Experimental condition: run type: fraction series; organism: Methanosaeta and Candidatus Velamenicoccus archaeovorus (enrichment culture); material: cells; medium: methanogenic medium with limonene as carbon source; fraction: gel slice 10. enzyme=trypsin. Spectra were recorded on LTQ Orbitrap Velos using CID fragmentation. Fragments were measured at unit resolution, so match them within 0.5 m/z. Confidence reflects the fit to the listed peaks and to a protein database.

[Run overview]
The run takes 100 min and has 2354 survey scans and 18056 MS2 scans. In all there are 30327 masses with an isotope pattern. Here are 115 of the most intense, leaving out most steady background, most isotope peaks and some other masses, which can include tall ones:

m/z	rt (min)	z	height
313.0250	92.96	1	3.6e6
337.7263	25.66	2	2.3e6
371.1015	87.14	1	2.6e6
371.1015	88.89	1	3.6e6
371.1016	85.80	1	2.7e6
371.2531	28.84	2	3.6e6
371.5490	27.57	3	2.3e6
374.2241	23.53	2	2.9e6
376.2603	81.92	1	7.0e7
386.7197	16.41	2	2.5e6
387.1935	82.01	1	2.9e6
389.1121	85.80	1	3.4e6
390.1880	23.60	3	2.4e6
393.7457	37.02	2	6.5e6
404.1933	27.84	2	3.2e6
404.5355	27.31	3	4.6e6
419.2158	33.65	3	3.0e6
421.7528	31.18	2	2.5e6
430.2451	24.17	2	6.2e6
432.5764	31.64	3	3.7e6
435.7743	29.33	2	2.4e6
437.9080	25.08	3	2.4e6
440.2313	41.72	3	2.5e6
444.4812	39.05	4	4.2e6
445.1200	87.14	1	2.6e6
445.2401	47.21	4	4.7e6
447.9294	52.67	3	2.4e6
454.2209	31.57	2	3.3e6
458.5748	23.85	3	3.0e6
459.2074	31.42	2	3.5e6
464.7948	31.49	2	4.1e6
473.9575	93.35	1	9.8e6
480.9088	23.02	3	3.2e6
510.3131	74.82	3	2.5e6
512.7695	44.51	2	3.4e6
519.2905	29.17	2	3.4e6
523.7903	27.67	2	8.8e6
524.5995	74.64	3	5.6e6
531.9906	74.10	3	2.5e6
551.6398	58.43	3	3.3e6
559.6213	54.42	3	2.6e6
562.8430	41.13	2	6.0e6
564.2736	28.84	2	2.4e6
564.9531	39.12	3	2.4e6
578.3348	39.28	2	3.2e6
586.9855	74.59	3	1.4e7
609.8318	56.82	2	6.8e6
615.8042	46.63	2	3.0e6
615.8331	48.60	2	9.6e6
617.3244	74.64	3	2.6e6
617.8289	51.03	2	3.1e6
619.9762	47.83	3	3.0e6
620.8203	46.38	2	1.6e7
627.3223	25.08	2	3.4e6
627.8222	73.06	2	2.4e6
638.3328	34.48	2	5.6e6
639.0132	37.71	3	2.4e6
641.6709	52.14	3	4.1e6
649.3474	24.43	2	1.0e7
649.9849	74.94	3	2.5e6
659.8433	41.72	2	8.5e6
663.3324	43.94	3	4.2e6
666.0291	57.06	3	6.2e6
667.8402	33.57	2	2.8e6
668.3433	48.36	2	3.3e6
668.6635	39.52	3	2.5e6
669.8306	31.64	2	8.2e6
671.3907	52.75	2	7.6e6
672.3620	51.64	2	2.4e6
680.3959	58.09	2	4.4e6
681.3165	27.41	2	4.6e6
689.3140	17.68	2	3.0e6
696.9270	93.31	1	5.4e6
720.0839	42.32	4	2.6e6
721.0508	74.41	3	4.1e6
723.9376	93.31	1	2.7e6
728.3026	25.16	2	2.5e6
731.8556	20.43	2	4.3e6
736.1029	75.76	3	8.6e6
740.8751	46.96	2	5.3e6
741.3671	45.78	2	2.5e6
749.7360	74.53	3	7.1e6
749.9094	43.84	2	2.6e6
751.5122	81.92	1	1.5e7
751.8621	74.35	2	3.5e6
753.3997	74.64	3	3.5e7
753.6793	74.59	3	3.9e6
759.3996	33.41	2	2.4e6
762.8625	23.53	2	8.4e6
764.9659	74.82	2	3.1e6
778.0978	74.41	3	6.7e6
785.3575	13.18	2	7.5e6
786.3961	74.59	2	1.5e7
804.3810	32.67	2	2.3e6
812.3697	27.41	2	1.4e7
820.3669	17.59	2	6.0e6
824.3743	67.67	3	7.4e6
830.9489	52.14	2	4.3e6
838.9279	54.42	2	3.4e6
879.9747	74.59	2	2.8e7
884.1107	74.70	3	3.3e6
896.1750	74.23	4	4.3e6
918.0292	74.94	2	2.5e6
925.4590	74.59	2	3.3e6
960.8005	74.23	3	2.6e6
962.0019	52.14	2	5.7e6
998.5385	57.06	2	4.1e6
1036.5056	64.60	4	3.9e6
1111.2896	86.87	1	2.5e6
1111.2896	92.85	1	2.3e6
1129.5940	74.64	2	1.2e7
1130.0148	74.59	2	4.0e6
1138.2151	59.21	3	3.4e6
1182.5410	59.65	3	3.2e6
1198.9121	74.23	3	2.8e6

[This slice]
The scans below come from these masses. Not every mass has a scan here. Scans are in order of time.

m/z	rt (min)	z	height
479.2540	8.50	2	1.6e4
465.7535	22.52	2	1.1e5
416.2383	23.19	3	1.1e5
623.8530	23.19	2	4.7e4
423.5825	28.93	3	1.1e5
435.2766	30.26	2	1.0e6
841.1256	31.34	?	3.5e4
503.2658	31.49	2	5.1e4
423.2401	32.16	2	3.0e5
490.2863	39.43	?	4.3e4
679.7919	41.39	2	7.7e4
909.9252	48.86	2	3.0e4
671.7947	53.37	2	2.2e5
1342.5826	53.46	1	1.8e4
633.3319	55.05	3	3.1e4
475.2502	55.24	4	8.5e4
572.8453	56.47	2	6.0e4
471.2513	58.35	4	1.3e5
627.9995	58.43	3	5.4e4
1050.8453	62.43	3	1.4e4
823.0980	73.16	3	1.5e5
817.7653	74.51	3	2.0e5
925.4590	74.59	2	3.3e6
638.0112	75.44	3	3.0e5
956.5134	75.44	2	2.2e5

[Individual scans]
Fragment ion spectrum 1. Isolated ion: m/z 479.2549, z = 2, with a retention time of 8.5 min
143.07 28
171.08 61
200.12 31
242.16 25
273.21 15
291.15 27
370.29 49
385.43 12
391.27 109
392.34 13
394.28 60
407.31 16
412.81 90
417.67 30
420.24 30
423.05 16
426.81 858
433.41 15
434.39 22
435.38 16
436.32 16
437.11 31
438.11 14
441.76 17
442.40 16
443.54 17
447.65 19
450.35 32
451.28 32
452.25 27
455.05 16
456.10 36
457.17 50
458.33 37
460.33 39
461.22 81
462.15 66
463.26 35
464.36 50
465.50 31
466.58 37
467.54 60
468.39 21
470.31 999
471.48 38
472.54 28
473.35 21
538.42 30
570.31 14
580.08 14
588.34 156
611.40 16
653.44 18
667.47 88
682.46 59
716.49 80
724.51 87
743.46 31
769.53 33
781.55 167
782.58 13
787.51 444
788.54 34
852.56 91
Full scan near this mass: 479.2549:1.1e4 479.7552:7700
Best hit: AVAKPAEGGAS, firm
Matched peaks: 171.08 [b2], 242.16 [b3], 291.15 [y4], 370.29 [b4], 391.27 [b9++], 394.28 [y9++], 420.24 [y5], 426.81 [b10++], 450.35 [b5-NH3], 467.54 [b5], 468.39 [b5 isotope], 470.31 [parent-H2O++], 538.42 [b6], 588.34 [y7], 667.47 [b7], 716.49 [y8], 724.51 [b8], 769.53 [y9-H2O], 781.55 [b9], 782.58 [b9 isotope], 787.51 [y9], 788.54 [y9 isotope], 852.56 [b10]

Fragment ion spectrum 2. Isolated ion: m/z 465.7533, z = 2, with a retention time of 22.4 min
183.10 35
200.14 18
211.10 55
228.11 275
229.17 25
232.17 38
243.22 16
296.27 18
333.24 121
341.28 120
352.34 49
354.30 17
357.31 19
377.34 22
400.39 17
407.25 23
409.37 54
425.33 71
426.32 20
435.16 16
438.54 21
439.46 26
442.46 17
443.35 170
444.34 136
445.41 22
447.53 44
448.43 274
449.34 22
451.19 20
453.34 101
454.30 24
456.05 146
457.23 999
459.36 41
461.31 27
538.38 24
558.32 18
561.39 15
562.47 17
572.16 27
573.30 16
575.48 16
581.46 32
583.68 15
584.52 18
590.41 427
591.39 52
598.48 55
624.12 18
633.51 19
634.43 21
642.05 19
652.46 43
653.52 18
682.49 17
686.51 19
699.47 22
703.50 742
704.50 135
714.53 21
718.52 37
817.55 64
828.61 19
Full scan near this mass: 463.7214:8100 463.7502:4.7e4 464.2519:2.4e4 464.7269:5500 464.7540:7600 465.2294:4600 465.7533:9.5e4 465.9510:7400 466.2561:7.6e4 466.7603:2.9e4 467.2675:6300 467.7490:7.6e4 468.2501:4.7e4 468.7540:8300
Best hit: LNLEQTGR, good
Matched peaks: 211.10 [b2-NH3], 228.11 [b2], 232.17 [y2], 333.24 [y3], 341.28 [b3], 352.34 [y6++], 409.37 [y7++], 443.35 [y4-H2O], 453.34 [b4-NH3], 454.30 [b4-NH3 isotope], 457.23 [parent-H2O++], 461.31 [y4], 581.46 [b5-NH3], 590.41 [y5], 591.39 [y5 isotope], 598.48 [b5], 699.47 [b6], 703.50 [y6], 704.50 [y6 isotope], 817.55 [y7]

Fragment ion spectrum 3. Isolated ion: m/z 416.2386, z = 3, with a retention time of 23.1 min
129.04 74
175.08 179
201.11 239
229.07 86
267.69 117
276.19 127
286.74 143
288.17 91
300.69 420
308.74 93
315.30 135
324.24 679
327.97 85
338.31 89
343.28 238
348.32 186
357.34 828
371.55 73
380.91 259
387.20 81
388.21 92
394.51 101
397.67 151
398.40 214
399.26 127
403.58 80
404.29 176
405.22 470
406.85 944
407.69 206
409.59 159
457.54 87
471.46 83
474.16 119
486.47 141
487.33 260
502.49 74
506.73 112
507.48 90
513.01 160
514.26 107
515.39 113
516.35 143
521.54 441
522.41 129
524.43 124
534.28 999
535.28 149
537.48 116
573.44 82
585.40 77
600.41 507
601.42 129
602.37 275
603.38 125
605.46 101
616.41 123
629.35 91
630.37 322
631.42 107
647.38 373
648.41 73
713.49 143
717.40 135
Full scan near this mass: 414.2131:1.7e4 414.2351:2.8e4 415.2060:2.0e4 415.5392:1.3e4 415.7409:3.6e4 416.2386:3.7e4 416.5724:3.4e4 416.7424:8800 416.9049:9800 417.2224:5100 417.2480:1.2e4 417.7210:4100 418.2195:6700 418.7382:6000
Best hit: AKTSVLLEETR, firm
Matched peaks: 175.08 [y1], 276.19 [y2], 300.69 [b6++], 324.24 [y5++], 357.34 [b7++], 380.91 [y6++], 388.21 [b4], 405.22 [y3], 486.47 [b9++], 487.33 [b5], 524.43 [y9++], 534.28 [y4], 535.28 [y4 isotope], 600.41 [b6], 601.42 [b6 isotope], 647.38 [y5], 648.41 [y5 isotope], 713.49 [b7]

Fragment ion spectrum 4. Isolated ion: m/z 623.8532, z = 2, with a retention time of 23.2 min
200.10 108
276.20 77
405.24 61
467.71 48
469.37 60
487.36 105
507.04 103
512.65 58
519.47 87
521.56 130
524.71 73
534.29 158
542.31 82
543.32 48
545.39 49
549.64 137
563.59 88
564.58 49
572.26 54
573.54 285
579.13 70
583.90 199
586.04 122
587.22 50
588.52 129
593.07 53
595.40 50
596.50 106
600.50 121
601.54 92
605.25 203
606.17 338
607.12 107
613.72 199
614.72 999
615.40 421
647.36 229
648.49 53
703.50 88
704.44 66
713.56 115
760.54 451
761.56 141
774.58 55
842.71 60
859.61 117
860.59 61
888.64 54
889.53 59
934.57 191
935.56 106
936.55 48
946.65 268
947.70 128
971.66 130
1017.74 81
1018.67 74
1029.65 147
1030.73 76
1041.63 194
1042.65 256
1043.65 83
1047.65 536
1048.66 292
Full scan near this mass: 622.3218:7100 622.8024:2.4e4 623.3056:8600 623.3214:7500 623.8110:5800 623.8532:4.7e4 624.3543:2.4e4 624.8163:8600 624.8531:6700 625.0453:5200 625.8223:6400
Same neutral mass as scan 3, at another charge and at about the same time. The peaks in common include scan 3's b5, b6, b7, y2, y3, y4 and y5.
Best hit: AKTSVLLEETR, firm
Matched peaks: 200.10 [b2], 276.20 [y2], 405.24 [y3], 469.37 [b5-H2O], 487.36 [b5], 534.29 [y4], 588.52 [y10++], 600.50 [b6], 614.72 [parent-H2O++], 647.36 [y5], 648.49 [y5 isotope], 713.56 [b7], 760.54 [y6], 761.56 [y6 isotope], 859.61 [y7], 860.59 [y7 isotope], 946.65 [y8], 947.70 [y8 isotope], 971.66 [b9], 1029.65 [y9-H2O], 1047.65 [y9], 1048.66 [y9 isotope]

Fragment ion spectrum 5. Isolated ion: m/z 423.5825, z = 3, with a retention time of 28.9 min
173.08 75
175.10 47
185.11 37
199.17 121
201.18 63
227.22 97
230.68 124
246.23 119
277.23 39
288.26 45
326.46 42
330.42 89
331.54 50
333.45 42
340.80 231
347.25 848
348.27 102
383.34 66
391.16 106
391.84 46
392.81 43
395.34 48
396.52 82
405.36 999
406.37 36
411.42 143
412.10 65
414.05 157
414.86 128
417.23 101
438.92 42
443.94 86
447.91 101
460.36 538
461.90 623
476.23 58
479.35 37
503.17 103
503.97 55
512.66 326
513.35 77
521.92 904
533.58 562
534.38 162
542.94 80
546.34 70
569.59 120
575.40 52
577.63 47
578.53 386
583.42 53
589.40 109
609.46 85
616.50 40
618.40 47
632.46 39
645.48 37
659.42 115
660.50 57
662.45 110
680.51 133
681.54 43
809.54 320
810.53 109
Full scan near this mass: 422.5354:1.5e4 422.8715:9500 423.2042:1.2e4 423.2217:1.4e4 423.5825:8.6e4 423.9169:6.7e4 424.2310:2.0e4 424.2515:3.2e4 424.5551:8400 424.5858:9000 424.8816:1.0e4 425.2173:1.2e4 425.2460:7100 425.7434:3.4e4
Best hit: LLRPEAEITAR, firm
Matched peaks: 175.10 [y1], 199.17 [a2], 227.22 [b2], 230.68 [y4++], 246.23 [y2], 340.80 [b6++], 347.25 [y3], 383.34 [b3], 395.34 [y7++], 396.52 [b7-H2O++], 405.36 [b7++], 443.94 [y8++], 460.36 [y4], 461.90 [b8++], 512.66 [b9++], 521.92 [y9++], 569.59 [y10-H2O++], 578.53 [y10++], 589.40 [y5], 609.46 [b5], 662.45 [b6-H2O], 680.51 [b6], 681.54 [b6 isotope], 809.54 [b7], 810.53 [b7 isotope]

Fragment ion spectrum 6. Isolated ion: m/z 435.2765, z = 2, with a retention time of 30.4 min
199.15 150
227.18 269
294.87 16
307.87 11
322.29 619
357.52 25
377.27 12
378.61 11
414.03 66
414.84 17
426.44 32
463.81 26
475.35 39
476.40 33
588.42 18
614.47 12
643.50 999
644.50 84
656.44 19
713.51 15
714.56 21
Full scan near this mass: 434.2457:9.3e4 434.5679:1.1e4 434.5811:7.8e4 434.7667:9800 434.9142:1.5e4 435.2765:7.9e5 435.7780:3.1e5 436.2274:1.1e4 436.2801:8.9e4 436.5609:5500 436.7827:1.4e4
Best hit: ILPTLGQK, tentative
Matched peaks: 199.15 [a2], 227.18 [b2], 322.29 [y6++], 426.44 [parent-H2O++], 643.50 [y6], 644.50 [y6 isotope]

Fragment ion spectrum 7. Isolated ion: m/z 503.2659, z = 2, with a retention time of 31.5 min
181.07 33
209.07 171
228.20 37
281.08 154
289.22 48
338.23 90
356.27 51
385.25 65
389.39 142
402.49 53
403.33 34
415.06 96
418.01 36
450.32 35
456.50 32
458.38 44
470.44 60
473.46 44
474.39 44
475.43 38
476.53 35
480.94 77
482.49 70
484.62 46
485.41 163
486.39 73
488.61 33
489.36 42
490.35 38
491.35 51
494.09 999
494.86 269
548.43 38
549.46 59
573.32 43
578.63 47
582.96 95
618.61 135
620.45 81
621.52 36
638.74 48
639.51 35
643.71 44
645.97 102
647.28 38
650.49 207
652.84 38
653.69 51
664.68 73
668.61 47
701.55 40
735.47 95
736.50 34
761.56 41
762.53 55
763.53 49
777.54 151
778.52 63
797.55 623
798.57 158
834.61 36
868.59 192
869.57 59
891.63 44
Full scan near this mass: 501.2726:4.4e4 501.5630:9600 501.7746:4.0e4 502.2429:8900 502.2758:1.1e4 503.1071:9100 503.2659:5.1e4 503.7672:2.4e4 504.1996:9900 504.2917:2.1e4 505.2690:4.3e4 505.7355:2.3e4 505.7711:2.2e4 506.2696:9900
Best hit: HAFTFINR, good
Matched peaks: 209.07 [b2], 289.22 [y2], 338.23 [b3-H2O], 356.27 [b3], 402.49 [y3], 494.09 [parent-H2O++], 549.46 [y4], 650.49 [y5], 797.55 [y6], 798.57 [y6 isotope], 868.59 [y7], 869.57 [y7 isotope]

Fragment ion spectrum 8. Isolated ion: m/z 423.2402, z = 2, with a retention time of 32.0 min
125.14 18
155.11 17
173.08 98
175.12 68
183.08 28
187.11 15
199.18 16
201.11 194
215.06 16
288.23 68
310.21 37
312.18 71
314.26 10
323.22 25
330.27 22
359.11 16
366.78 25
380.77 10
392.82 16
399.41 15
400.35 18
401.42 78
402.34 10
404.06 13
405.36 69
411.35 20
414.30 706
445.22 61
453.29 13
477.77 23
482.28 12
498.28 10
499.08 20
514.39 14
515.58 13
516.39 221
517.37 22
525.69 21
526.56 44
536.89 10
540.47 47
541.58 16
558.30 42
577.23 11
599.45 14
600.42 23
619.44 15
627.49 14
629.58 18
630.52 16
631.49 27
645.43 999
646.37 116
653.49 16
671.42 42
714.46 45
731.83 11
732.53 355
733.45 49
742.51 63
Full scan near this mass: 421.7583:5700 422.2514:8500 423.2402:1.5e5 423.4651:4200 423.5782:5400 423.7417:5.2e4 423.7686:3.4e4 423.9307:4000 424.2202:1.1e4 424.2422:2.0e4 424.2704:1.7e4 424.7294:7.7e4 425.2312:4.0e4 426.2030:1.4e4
Best hit: LSEDLIR, firm
Matched peaks: 173.08 [a2], 175.12 [y1], 183.08 [b2-H2O], 201.11 [b2], 288.23 [y2], 312.18 [b3-H2O], 323.22 [y5++], 330.27 [b3], 366.78 [y6++], 401.42 [y3], 402.34 [y3 isotope], 414.30 [parent-H2O++], 445.22 [b4], 516.39 [y4], 517.37 [y4 isotope], 558.30 [b5], 645.43 [y5], 646.37 [y5 isotope], 671.42 [b6], 714.46 [y6-H2O], 732.53 [y6], 733.45 [y6 isotope]

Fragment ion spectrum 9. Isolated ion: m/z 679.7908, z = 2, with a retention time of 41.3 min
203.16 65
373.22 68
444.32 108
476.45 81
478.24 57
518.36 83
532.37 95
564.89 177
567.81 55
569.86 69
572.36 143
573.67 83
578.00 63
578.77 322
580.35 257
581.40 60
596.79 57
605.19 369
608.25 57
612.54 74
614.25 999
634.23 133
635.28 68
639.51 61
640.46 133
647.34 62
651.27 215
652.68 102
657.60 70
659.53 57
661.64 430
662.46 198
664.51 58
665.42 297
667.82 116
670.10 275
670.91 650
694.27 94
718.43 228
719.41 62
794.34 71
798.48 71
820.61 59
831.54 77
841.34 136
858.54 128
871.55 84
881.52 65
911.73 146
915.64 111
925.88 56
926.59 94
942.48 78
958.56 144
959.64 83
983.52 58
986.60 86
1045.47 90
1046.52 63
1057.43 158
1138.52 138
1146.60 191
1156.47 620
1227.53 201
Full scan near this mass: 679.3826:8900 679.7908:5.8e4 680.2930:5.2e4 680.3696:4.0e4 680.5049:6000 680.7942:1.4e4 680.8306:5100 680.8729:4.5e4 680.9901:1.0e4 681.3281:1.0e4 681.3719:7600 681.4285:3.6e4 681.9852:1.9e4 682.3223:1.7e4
Best hit: AQYDSEM(ox)TDVAL, firm
Matched peaks: 203.16 [y2], 478.24 [b4], 518.36 [y5], 647.34 [y6-H2O], 665.42 [y6], 670.91 [parent-H2O++], 694.27 [b6], 794.34 [y7], 841.34 [b7], 881.52 [y8], 942.48 [b8], 1057.43 [b9], 1138.52 [b10-H2O], 1156.47 [b10], 1227.53 [b11]

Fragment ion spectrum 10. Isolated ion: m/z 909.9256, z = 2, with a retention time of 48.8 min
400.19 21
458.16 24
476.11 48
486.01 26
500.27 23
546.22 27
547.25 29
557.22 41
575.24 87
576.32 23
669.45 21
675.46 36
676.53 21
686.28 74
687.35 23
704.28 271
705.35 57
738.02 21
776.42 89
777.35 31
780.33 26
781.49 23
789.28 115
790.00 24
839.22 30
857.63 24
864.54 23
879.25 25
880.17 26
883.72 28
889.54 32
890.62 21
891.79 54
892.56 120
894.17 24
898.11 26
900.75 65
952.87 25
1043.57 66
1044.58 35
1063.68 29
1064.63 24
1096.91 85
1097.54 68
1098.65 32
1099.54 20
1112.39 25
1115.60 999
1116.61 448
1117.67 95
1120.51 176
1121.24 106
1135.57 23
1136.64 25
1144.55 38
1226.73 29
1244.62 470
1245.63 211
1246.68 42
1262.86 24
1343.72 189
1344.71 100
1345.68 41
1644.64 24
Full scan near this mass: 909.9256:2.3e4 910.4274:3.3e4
Best hit: AADSMVEPELTEEEIR, firm
Matched peaks: 400.19 [y3-NH3], 458.16 [b5-H2O], 476.11 [b5], 546.22 [y4], 547.25 [a6], 557.22 [b6-H2O], 575.24 [b6], 576.32 [b6 isotope], 675.46 [y5], 686.28 [b7-H2O], 687.35 [b7-H2O isotope], 704.28 [b7], 705.35 [b7 isotope], 738.02 [y12++], 776.42 [y6], 777.35 [y6 isotope], 889.54 [y7], 890.62 [y7 isotope], 1043.57 [b10], 1044.58 [b10 isotope], 1097.54 [y9-H2O], 1115.60 [y9], 1116.61 [y9 isotope], 1144.55 [b11], 1244.62 [y10], 1245.63 [y10 isotope], 1343.72 [y11], 1344.71 [y11 isotope], 1644.64 [b15]

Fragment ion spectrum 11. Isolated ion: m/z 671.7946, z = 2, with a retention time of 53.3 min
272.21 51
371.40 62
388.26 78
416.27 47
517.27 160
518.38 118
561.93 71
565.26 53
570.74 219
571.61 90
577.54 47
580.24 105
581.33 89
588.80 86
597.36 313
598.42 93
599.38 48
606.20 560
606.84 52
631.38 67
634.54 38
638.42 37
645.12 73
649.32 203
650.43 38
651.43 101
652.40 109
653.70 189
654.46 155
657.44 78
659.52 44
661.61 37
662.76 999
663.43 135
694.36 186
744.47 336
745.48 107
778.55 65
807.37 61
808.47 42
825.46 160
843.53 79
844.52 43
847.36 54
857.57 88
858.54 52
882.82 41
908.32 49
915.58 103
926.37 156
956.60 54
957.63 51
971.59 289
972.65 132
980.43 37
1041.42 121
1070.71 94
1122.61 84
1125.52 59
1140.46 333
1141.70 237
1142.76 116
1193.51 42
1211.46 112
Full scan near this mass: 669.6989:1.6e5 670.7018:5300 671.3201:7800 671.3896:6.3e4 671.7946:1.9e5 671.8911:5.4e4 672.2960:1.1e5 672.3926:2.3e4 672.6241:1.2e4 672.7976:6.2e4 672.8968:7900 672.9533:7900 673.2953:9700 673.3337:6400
Compared with scan 9, the neutral mass is about 15.99 Da lighter. Shared peaks include scan 9's b6. Shifted by that mass: scan 9's b7 to 825.46, b8 to 926.37, b9 to 1041.42, b10 to 1140.46, b11 to 1211.46.
Best hit: AQYDSEMTDVAL, firm
Matched peaks: 565.26 [b5], 631.38 [y6-H2O], 649.32 [y6], 650.43 [y6 isotope], 662.76 [parent-H2O++], 694.36 [b6], 807.37 [b7-H2O], 825.46 [b7], 847.36 [y8-H2O], 908.32 [b8-H2O], 926.37 [b8], 980.43 [y9], 1041.42 [b9], 1125.52 [y10-H2O], 1140.46 [b10], 1193.51 [b11-H2O], 1211.46 [b11]

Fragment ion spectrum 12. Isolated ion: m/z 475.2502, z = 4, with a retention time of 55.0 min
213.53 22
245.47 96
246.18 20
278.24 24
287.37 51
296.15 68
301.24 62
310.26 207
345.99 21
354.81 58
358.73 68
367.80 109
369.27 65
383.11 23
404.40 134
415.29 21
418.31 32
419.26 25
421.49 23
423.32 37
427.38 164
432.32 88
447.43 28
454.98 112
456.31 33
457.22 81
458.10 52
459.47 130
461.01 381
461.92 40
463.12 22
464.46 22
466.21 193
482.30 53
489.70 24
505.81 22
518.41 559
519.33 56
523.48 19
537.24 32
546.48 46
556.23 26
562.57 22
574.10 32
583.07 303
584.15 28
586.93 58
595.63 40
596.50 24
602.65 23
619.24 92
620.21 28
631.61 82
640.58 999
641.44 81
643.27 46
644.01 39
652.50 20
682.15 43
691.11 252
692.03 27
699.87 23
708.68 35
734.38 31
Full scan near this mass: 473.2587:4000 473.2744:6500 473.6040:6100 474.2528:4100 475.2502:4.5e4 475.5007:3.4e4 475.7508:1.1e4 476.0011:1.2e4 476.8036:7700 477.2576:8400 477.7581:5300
Best hit: M(ox)RDVTDEDIVLILGHR, firm
Matched peaks: 310.26 [b5++], 367.80 [b6++], 369.27 [y3], 404.40 [y7++], 427.38 [y11+++], 432.32 [b7++], 461.01 [y8++], 482.30 [y4], 518.41 [y9++ or b4], 583.07 [y10++], 619.24 [b5], 620.21 [b5 isotope], 631.61 [y11-H2O++], 640.58 [y11++], 691.11 [y12++], 734.38 [b6]

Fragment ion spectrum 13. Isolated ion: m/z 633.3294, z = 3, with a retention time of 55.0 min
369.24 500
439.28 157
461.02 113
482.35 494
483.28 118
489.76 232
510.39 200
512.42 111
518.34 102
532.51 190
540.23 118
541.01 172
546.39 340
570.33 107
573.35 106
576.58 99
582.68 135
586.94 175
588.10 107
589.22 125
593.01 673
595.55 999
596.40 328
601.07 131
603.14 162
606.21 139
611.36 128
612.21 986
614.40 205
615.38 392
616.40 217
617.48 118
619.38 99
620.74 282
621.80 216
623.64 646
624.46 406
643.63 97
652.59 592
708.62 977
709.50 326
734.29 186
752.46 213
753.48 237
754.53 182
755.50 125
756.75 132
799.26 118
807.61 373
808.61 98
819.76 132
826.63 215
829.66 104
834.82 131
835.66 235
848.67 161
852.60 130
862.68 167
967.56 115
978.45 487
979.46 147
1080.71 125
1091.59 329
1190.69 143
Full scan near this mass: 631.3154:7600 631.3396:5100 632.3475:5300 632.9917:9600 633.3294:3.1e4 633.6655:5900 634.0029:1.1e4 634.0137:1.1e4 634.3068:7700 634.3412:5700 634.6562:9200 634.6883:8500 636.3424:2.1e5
Same neutral mass as scan 12, in a different charge state and at about the same time. The peaks in common include scan 12's b5, y3 and y4.
Best hit: M(ox)RDVTDEDIVLILGHR, firm
Matched peaks: 369.24 [y3], 461.02 [y8++ or y12+++], 482.35 [y4], 483.28 [y4 isotope], 489.76 [b8++], 518.34 [b4], 546.39 [b9++], 586.94 [b10-H2O++], 595.55 [y5], 596.40 [y5 isotope], 619.38 [b5], 652.59 [b11++], 708.62 [y6], 709.50 [y6 isotope], 807.61 [y7], 808.61 [y7 isotope], 862.68 [b15++], 978.45 [b8], 979.46 [b8 isotope], 1091.59 [b9], 1190.69 [b10]

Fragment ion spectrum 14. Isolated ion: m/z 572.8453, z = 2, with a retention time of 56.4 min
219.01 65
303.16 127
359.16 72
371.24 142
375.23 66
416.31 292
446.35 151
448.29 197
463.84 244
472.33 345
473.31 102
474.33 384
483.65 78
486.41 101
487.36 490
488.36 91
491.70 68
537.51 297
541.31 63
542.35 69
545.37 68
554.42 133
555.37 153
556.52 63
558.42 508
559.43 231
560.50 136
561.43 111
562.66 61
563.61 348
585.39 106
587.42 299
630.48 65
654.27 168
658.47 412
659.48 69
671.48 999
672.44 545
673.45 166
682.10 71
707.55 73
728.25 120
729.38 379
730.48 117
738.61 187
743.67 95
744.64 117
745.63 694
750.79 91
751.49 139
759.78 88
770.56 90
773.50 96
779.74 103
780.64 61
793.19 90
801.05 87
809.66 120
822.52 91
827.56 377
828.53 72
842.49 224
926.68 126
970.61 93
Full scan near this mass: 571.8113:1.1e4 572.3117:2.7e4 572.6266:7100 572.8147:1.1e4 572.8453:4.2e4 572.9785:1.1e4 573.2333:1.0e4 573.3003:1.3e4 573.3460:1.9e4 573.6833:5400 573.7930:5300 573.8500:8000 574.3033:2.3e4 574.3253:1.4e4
Best hit: AFVGVLAAIQR, firm
Matched peaks: 303.16 [y2], 375.23 [b4], 416.31 [y3], 446.35 [a5], 463.84 [y9++], 474.33 [b5], 487.36 [y4], 488.36 [y4 isotope], 537.51 [y10++], 541.31 [y5-NH3], 558.42 [y5], 559.43 [y5 isotope], 563.61 [parent-H2O++], 587.42 [b6], 630.48 [a7], 658.47 [b7], 659.48 [b7 isotope], 671.48 [y6], 672.44 [y6 isotope], 729.38 [b8], 730.48 [b8 isotope], 770.56 [y7], 827.56 [y8], 828.53 [y8 isotope], 842.49 [b9], 926.68 [y9], 970.61 [b10]

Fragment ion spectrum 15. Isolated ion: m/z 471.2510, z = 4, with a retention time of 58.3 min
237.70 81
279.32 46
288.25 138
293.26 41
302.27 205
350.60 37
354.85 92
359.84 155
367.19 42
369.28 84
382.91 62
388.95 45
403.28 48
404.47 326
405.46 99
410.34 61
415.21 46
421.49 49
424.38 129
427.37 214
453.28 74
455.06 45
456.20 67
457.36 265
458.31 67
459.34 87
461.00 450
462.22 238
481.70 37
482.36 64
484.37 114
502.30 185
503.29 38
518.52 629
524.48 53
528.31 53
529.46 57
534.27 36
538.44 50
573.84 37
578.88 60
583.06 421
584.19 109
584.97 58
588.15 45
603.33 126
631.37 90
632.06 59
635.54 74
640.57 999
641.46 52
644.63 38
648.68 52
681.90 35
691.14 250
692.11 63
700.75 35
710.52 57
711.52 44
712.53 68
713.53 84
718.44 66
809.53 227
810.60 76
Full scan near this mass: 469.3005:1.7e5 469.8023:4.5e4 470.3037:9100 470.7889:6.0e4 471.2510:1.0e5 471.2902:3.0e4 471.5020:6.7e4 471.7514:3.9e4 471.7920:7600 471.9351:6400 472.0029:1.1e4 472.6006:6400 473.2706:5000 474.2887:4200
Against scan 13, the neutral mass is about 15.99 Da lighter. Shared peaks include that scan's y3 and y4. Shifted by that mass: that scan's b4 to 502.30, b5 to 603.33.
Best hit: MRDVTDEDIVLILGHR, firm
Matched peaks: 288.25 [b2], 302.27 [b5++], 354.85 [y6++], 359.84 [b6++], 369.28 [y3], 403.28 [b3], 404.47 [y7++], 424.38 [b7++], 427.37 [y11+++], 461.00 [y8++], 482.36 [y4], 484.37 [b4-H2O], 502.30 [b4], 503.29 [b4 isotope], 518.52 [y9++], 583.06 [y10++], 603.33 [b5], 640.57 [y11++], 691.14 [y12++], 718.44 [b6]

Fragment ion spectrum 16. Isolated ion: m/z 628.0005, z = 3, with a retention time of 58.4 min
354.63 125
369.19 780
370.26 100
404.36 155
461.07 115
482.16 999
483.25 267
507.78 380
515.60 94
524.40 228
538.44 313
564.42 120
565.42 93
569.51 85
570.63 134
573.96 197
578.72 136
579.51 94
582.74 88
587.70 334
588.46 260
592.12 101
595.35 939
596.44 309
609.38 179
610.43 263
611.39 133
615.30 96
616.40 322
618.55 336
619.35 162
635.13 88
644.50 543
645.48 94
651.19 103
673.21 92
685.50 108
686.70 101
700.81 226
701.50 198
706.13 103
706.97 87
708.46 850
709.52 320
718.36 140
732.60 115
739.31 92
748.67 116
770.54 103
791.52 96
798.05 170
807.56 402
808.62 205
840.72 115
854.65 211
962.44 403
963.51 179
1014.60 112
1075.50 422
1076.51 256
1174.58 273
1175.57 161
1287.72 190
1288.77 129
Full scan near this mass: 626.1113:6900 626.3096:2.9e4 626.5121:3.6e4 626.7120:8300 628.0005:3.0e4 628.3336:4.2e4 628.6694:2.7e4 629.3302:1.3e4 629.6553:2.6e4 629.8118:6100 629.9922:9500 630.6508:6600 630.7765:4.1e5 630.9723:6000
Same neutral mass as scan 15, at another charge and at about the same time. The peaks in common include that scan's b6, y3, y7++ and y10++.
Best hit: MRDVTDEDIVLILGHR, firm
Matched peaks: 369.19 [y3], 370.26 [y3 isotope], 404.36 [y7++], 461.07 [y8++ or y12+++], 482.16 [y4 or b8++], 538.44 [b9++], 573.96 [y10-H2O++], 582.74 [y10++], 587.70 [b10++], 595.35 [y5], 596.44 [y5 isotope], 644.50 [b11++], 700.81 [b12++], 708.46 [y6], 709.52 [y6 isotope], 718.36 [b6], 798.05 [y14++], 807.56 [y7], 808.62 [y7 isotope], 854.65 [b15++], 962.44 [b8], 963.51 [b8 isotope], 1075.50 [b9], 1076.51 [b9 isotope], 1174.58 [b10], 1175.57 [b10 isotope], 1287.72 [b11], 1288.77 [b11 isotope]

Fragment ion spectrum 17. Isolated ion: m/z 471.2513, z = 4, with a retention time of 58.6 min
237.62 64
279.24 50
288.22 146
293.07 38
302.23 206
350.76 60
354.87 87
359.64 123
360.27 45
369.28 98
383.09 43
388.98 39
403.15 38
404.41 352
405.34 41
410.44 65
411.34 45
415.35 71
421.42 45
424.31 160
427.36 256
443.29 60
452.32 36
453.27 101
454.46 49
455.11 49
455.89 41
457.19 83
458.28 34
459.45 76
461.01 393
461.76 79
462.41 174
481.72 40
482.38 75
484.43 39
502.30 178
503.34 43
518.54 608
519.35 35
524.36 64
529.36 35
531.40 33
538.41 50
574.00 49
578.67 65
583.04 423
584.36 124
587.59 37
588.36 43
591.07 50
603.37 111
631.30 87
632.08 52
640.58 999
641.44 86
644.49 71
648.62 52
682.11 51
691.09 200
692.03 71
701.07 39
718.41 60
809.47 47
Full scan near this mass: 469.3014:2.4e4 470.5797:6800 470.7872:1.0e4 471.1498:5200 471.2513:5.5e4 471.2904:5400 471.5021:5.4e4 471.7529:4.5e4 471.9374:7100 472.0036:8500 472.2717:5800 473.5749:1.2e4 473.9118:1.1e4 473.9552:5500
Same precursor as scan 15 and at about the same time. Shared peaks include scan 15's y6++, y7++, y8++, y9++, y10++, y11++, y11+++ and y12++.
Best hit: MRDVTDEDIVLILGHR, firm
Matched peaks: 288.22 [b2], 302.23 [b5++], 354.87 [y6++], 359.64 [b6++], 369.28 [y3], 403.15 [b3], 404.41 [y7++], 424.31 [b7++], 427.36 [y11+++], 461.01 [y8++], 481.72 [b8++], 482.38 [y4], 502.30 [b4], 503.34 [b4 isotope], 518.54 [y9++], 583.04 [y10++], 584.36 [y15+++], 603.37 [b5], 640.58 [y11++], 691.09 [y12++], 718.41 [b6]

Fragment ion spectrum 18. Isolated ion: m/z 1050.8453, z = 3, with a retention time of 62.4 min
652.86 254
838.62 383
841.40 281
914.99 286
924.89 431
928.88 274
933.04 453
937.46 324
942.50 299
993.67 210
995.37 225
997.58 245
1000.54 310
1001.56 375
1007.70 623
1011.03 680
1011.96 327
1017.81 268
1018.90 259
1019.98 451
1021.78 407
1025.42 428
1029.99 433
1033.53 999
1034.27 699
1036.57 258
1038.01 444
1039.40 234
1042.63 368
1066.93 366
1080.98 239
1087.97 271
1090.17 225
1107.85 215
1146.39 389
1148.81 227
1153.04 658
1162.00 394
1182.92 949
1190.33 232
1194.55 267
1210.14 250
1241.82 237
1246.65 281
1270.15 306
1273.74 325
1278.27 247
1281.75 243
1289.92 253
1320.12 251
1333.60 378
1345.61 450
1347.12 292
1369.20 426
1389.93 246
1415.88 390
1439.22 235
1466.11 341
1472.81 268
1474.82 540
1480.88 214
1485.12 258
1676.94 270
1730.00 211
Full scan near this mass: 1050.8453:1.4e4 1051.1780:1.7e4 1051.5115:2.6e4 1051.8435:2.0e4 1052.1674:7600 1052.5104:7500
Best hit: no peptide assigned

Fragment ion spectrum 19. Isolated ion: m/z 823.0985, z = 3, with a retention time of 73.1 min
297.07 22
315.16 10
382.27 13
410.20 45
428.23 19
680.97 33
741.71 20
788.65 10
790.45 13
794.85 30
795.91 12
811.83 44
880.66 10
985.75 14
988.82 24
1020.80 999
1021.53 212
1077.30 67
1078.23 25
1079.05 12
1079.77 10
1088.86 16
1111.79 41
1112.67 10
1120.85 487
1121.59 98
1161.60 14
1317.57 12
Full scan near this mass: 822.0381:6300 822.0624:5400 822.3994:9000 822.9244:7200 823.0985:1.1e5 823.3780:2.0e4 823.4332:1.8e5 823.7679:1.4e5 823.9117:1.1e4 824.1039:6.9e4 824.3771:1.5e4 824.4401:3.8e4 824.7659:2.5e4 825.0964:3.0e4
Best hit: VQSIPGFYGEELIEGVVIKDM(ox)K, tentative
Matched peaks: 297.07 [b3-H2O], 315.16 [b3], 410.20 [b4-H2O], 428.23 [b4], 680.97 [y18+++], 1020.80 [y18++], 1021.53 [b19-NH3++ or b19-H2O++], 1077.30 [y19++], 1111.79 [y20-H2O++], 1120.85 [y20++]

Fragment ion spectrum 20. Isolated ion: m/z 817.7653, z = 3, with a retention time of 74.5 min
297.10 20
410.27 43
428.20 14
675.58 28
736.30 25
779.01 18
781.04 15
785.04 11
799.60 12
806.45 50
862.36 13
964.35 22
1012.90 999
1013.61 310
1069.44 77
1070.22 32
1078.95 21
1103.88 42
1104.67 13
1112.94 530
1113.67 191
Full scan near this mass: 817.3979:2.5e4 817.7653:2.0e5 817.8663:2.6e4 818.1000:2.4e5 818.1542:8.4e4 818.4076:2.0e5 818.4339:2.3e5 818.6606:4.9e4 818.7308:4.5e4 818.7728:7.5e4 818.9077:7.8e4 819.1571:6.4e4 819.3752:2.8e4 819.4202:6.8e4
Best hit: VQSIPGFYGEELIEGVVIKDMK, good
Matched peaks: 297.10 [b3-H2O], 410.27 [b4-H2O], 428.20 [b4], 675.58 [y18+++], 964.35 [y17++], 1012.90 [y18++], 1069.44 [y19++], 1112.94 [y20++], 1113.67 [y10-H2O]

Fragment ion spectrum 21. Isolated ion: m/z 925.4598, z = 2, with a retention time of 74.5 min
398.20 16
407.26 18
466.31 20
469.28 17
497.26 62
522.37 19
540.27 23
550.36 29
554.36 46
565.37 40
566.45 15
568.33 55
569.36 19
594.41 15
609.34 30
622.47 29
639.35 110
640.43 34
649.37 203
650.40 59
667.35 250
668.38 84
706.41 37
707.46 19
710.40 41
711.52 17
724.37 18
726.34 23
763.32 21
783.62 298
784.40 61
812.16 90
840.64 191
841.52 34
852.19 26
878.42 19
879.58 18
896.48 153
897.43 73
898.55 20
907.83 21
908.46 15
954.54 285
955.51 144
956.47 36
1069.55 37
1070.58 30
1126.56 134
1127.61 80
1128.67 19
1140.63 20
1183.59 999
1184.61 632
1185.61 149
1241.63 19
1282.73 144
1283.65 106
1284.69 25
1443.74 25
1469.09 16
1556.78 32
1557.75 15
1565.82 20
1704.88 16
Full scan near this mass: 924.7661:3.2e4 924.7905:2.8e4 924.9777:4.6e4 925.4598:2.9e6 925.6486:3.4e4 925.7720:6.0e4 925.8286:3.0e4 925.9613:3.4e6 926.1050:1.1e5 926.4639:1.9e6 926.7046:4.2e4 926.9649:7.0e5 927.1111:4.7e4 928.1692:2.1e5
Best hit: GIGGPWVGGDPFTSDIFK, firm
Matched peaks: 407.26 [y3], 522.37 [y4], 540.27 [a6], 550.36 [b6-H2O], 568.33 [b6], 569.36 [b6 isotope], 609.34 [y5], 639.35 [a7], 649.37 [b7-H2O], 667.35 [b7], 668.38 [b7 isotope], 706.41 [b8-H2O], 707.46 [b8-H2O isotope], 710.40 [y6], 711.52 [y6 isotope], 724.37 [b8], 763.32 [b9-H2O], 783.62 [y14++], 812.16 [y15++], 840.64 [y16++], 878.42 [b10-H2O], 896.48 [b10], 897.43 [b10 isotope], 954.54 [y8], 955.51 [y8 isotope], 1069.55 [y9], 1070.58 [y9 isotope], 1126.56 [y10], 1127.61 [y10 isotope], 1140.63 [b12], 1183.59 [y11], 1184.61 [y11 isotope], 1241.63 [b13], 1282.73 [y12], 1283.65 [y12 isotope], 1443.74 [b15], 1556.78 [b16], 1557.75 [b16 isotope], 1565.82 [y14]

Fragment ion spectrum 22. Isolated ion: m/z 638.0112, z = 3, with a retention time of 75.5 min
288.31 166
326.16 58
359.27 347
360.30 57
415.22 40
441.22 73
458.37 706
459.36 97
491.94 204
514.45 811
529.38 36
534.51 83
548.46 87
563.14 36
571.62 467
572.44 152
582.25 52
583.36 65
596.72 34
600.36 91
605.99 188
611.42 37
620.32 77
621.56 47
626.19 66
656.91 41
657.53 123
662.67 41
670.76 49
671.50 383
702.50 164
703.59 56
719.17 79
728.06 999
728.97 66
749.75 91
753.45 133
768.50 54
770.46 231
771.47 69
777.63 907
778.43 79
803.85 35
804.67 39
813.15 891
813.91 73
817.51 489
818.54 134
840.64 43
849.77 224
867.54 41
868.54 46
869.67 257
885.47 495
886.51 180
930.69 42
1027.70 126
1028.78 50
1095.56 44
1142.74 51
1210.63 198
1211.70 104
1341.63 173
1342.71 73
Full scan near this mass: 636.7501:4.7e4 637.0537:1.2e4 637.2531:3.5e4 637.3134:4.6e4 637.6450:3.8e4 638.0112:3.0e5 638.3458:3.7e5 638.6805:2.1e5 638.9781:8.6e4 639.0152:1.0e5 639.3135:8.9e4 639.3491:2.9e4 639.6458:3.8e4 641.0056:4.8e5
Best hit: TLAENAGLDPIDMLVALR, firm
Matched peaks: 288.31 [y2], 359.27 [y3], 360.30 [y3 isotope], 415.22 [b4], 458.37 [y4], 459.36 [y4 isotope], 491.94 [b10++], 514.45 [y9++], 529.38 [b5], 548.46 [b11++], 571.62 [y5 or y10++], 582.25 [b6-H2O], 583.36 [b6-NH3], 600.36 [b6], 605.99 [b12++], 656.91 [y12++], 671.50 [b13++], 702.50 [y6], 703.59 [y6 isotope], 728.06 [b14++], 749.75 [y14++], 753.45 [b8-NH3], 768.50 [b15-H2O++], 770.46 [b8], 771.47 [b8 isotope], 777.63 [b15++], 813.15 [b16++], 817.51 [y7], 818.54 [y7 isotope], 849.77 [y16++], 867.54 [b9-H2O], 869.67 [b17++], 885.47 [b9], 886.51 [b9 isotope], 930.69 [y8], 1027.70 [y9], 1028.78 [y9 isotope], 1095.56 [b11], 1142.74 [y10], 1210.63 [b12], 1211.70 [b12 isotope], 1341.63 [b13], 1342.71 [b13 isotope]

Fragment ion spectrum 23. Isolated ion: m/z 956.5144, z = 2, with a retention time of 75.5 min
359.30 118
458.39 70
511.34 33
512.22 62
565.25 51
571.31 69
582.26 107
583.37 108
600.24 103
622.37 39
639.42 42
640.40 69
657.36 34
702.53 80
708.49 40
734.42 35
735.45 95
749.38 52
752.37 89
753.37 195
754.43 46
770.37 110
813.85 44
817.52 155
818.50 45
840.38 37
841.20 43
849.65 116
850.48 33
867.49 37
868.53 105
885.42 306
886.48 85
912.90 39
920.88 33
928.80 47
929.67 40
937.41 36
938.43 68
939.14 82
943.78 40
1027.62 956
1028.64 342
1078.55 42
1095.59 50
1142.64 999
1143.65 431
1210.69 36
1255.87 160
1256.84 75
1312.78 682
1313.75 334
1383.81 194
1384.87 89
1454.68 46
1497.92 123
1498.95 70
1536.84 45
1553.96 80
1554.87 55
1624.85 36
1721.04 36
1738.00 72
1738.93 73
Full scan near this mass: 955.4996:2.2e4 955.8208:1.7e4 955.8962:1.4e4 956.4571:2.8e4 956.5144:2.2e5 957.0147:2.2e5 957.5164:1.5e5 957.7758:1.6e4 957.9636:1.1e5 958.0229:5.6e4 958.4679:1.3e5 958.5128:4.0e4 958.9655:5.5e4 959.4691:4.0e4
The same neutral mass as scan 22, in a different charge state and at about the same time. Shared peaks include that scan's y3, y4, y6, y7, y9, y10, y14++ and y16++.
Best hit: TLAENAGLDPIDMLVALR, firm
Matched peaks: 359.30 [y3], 458.39 [y4], 511.34 [b5-H2O], 512.22 [b5-NH3], 571.31 [y5], 582.26 [b6-H2O], 583.37 [b6-NH3], 600.24 [b6], 639.42 [b7-H2O], 640.40 [b7-NH3], 657.36 [b7], 702.53 [y6], 749.38 [y14++], 752.37 [b8-H2O], 753.37 [b8-NH3], 754.43 [b8-NH3 isotope], 770.37 [b8], 817.52 [y7], 818.50 [y7 isotope], 849.65 [y16++], 867.49 [b9-H2O], 868.53 [b9-NH3], 885.42 [b9], 886.48 [b9 isotope], 1027.62 [y9], 1028.64 [y9 isotope], 1078.55 [b11-NH3], 1095.59 [b11], 1142.64 [y10], 1143.65 [y10 isotope], 1210.69 [b12], 1255.87 [y11], 1256.84 [y11 isotope], 1312.78 [y12], 1313.75 [y12 isotope], 1383.81 [y13], 1384.87 [y13 isotope], 1454.68 [b14], 1497.92 [y14], 1498.95 [y14 isotope], 1536.84 [b15-NH3], 1553.96 [b15], 1554.87 [b15 isotope], 1624.85 [b16], 1721.04 [b17-NH3], 1738.00 [b17], 1738.93 [b17 isotope]

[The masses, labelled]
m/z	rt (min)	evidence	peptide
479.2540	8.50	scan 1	AVAKPAEGGAS
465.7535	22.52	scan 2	LNLEQTGR
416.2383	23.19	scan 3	AKTSVLLEETR
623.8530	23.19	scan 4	AKTSVLLEETR
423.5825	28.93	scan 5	LLRPEAEITAR
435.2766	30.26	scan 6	ILPTLGQK (uncertain)
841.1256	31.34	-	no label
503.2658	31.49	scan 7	HAFTFINR
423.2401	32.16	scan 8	LSEDLIR
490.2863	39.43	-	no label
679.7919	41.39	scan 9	AQYDSEM(ox)TDVAL
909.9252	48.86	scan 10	AADSMVEPELTEEEIR
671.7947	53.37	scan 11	AQYDSEMTDVAL
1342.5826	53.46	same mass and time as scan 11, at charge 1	AQYDSEMTDVAL
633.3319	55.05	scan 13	M(ox)RDVTDEDIVLILGHR
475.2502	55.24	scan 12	M(ox)RDVTDEDIVLILGHR
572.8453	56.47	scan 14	AFVGVLAAIQR
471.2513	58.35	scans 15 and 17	MRDVTDEDIVLILGHR
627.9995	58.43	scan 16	MRDVTDEDIVLILGHR
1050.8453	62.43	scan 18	no label
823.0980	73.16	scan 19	VQSIPGFYGEELIEGVVIKDM(ox)K (uncertain)
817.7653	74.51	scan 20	VQSIPGFYGEELIEGVVIKDMK
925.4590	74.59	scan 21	GIGGPWVGGDPFTSDIFK
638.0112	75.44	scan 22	TLAENAGLDPIDMLVALR
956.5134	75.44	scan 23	TLAENAGLDPIDMLVALR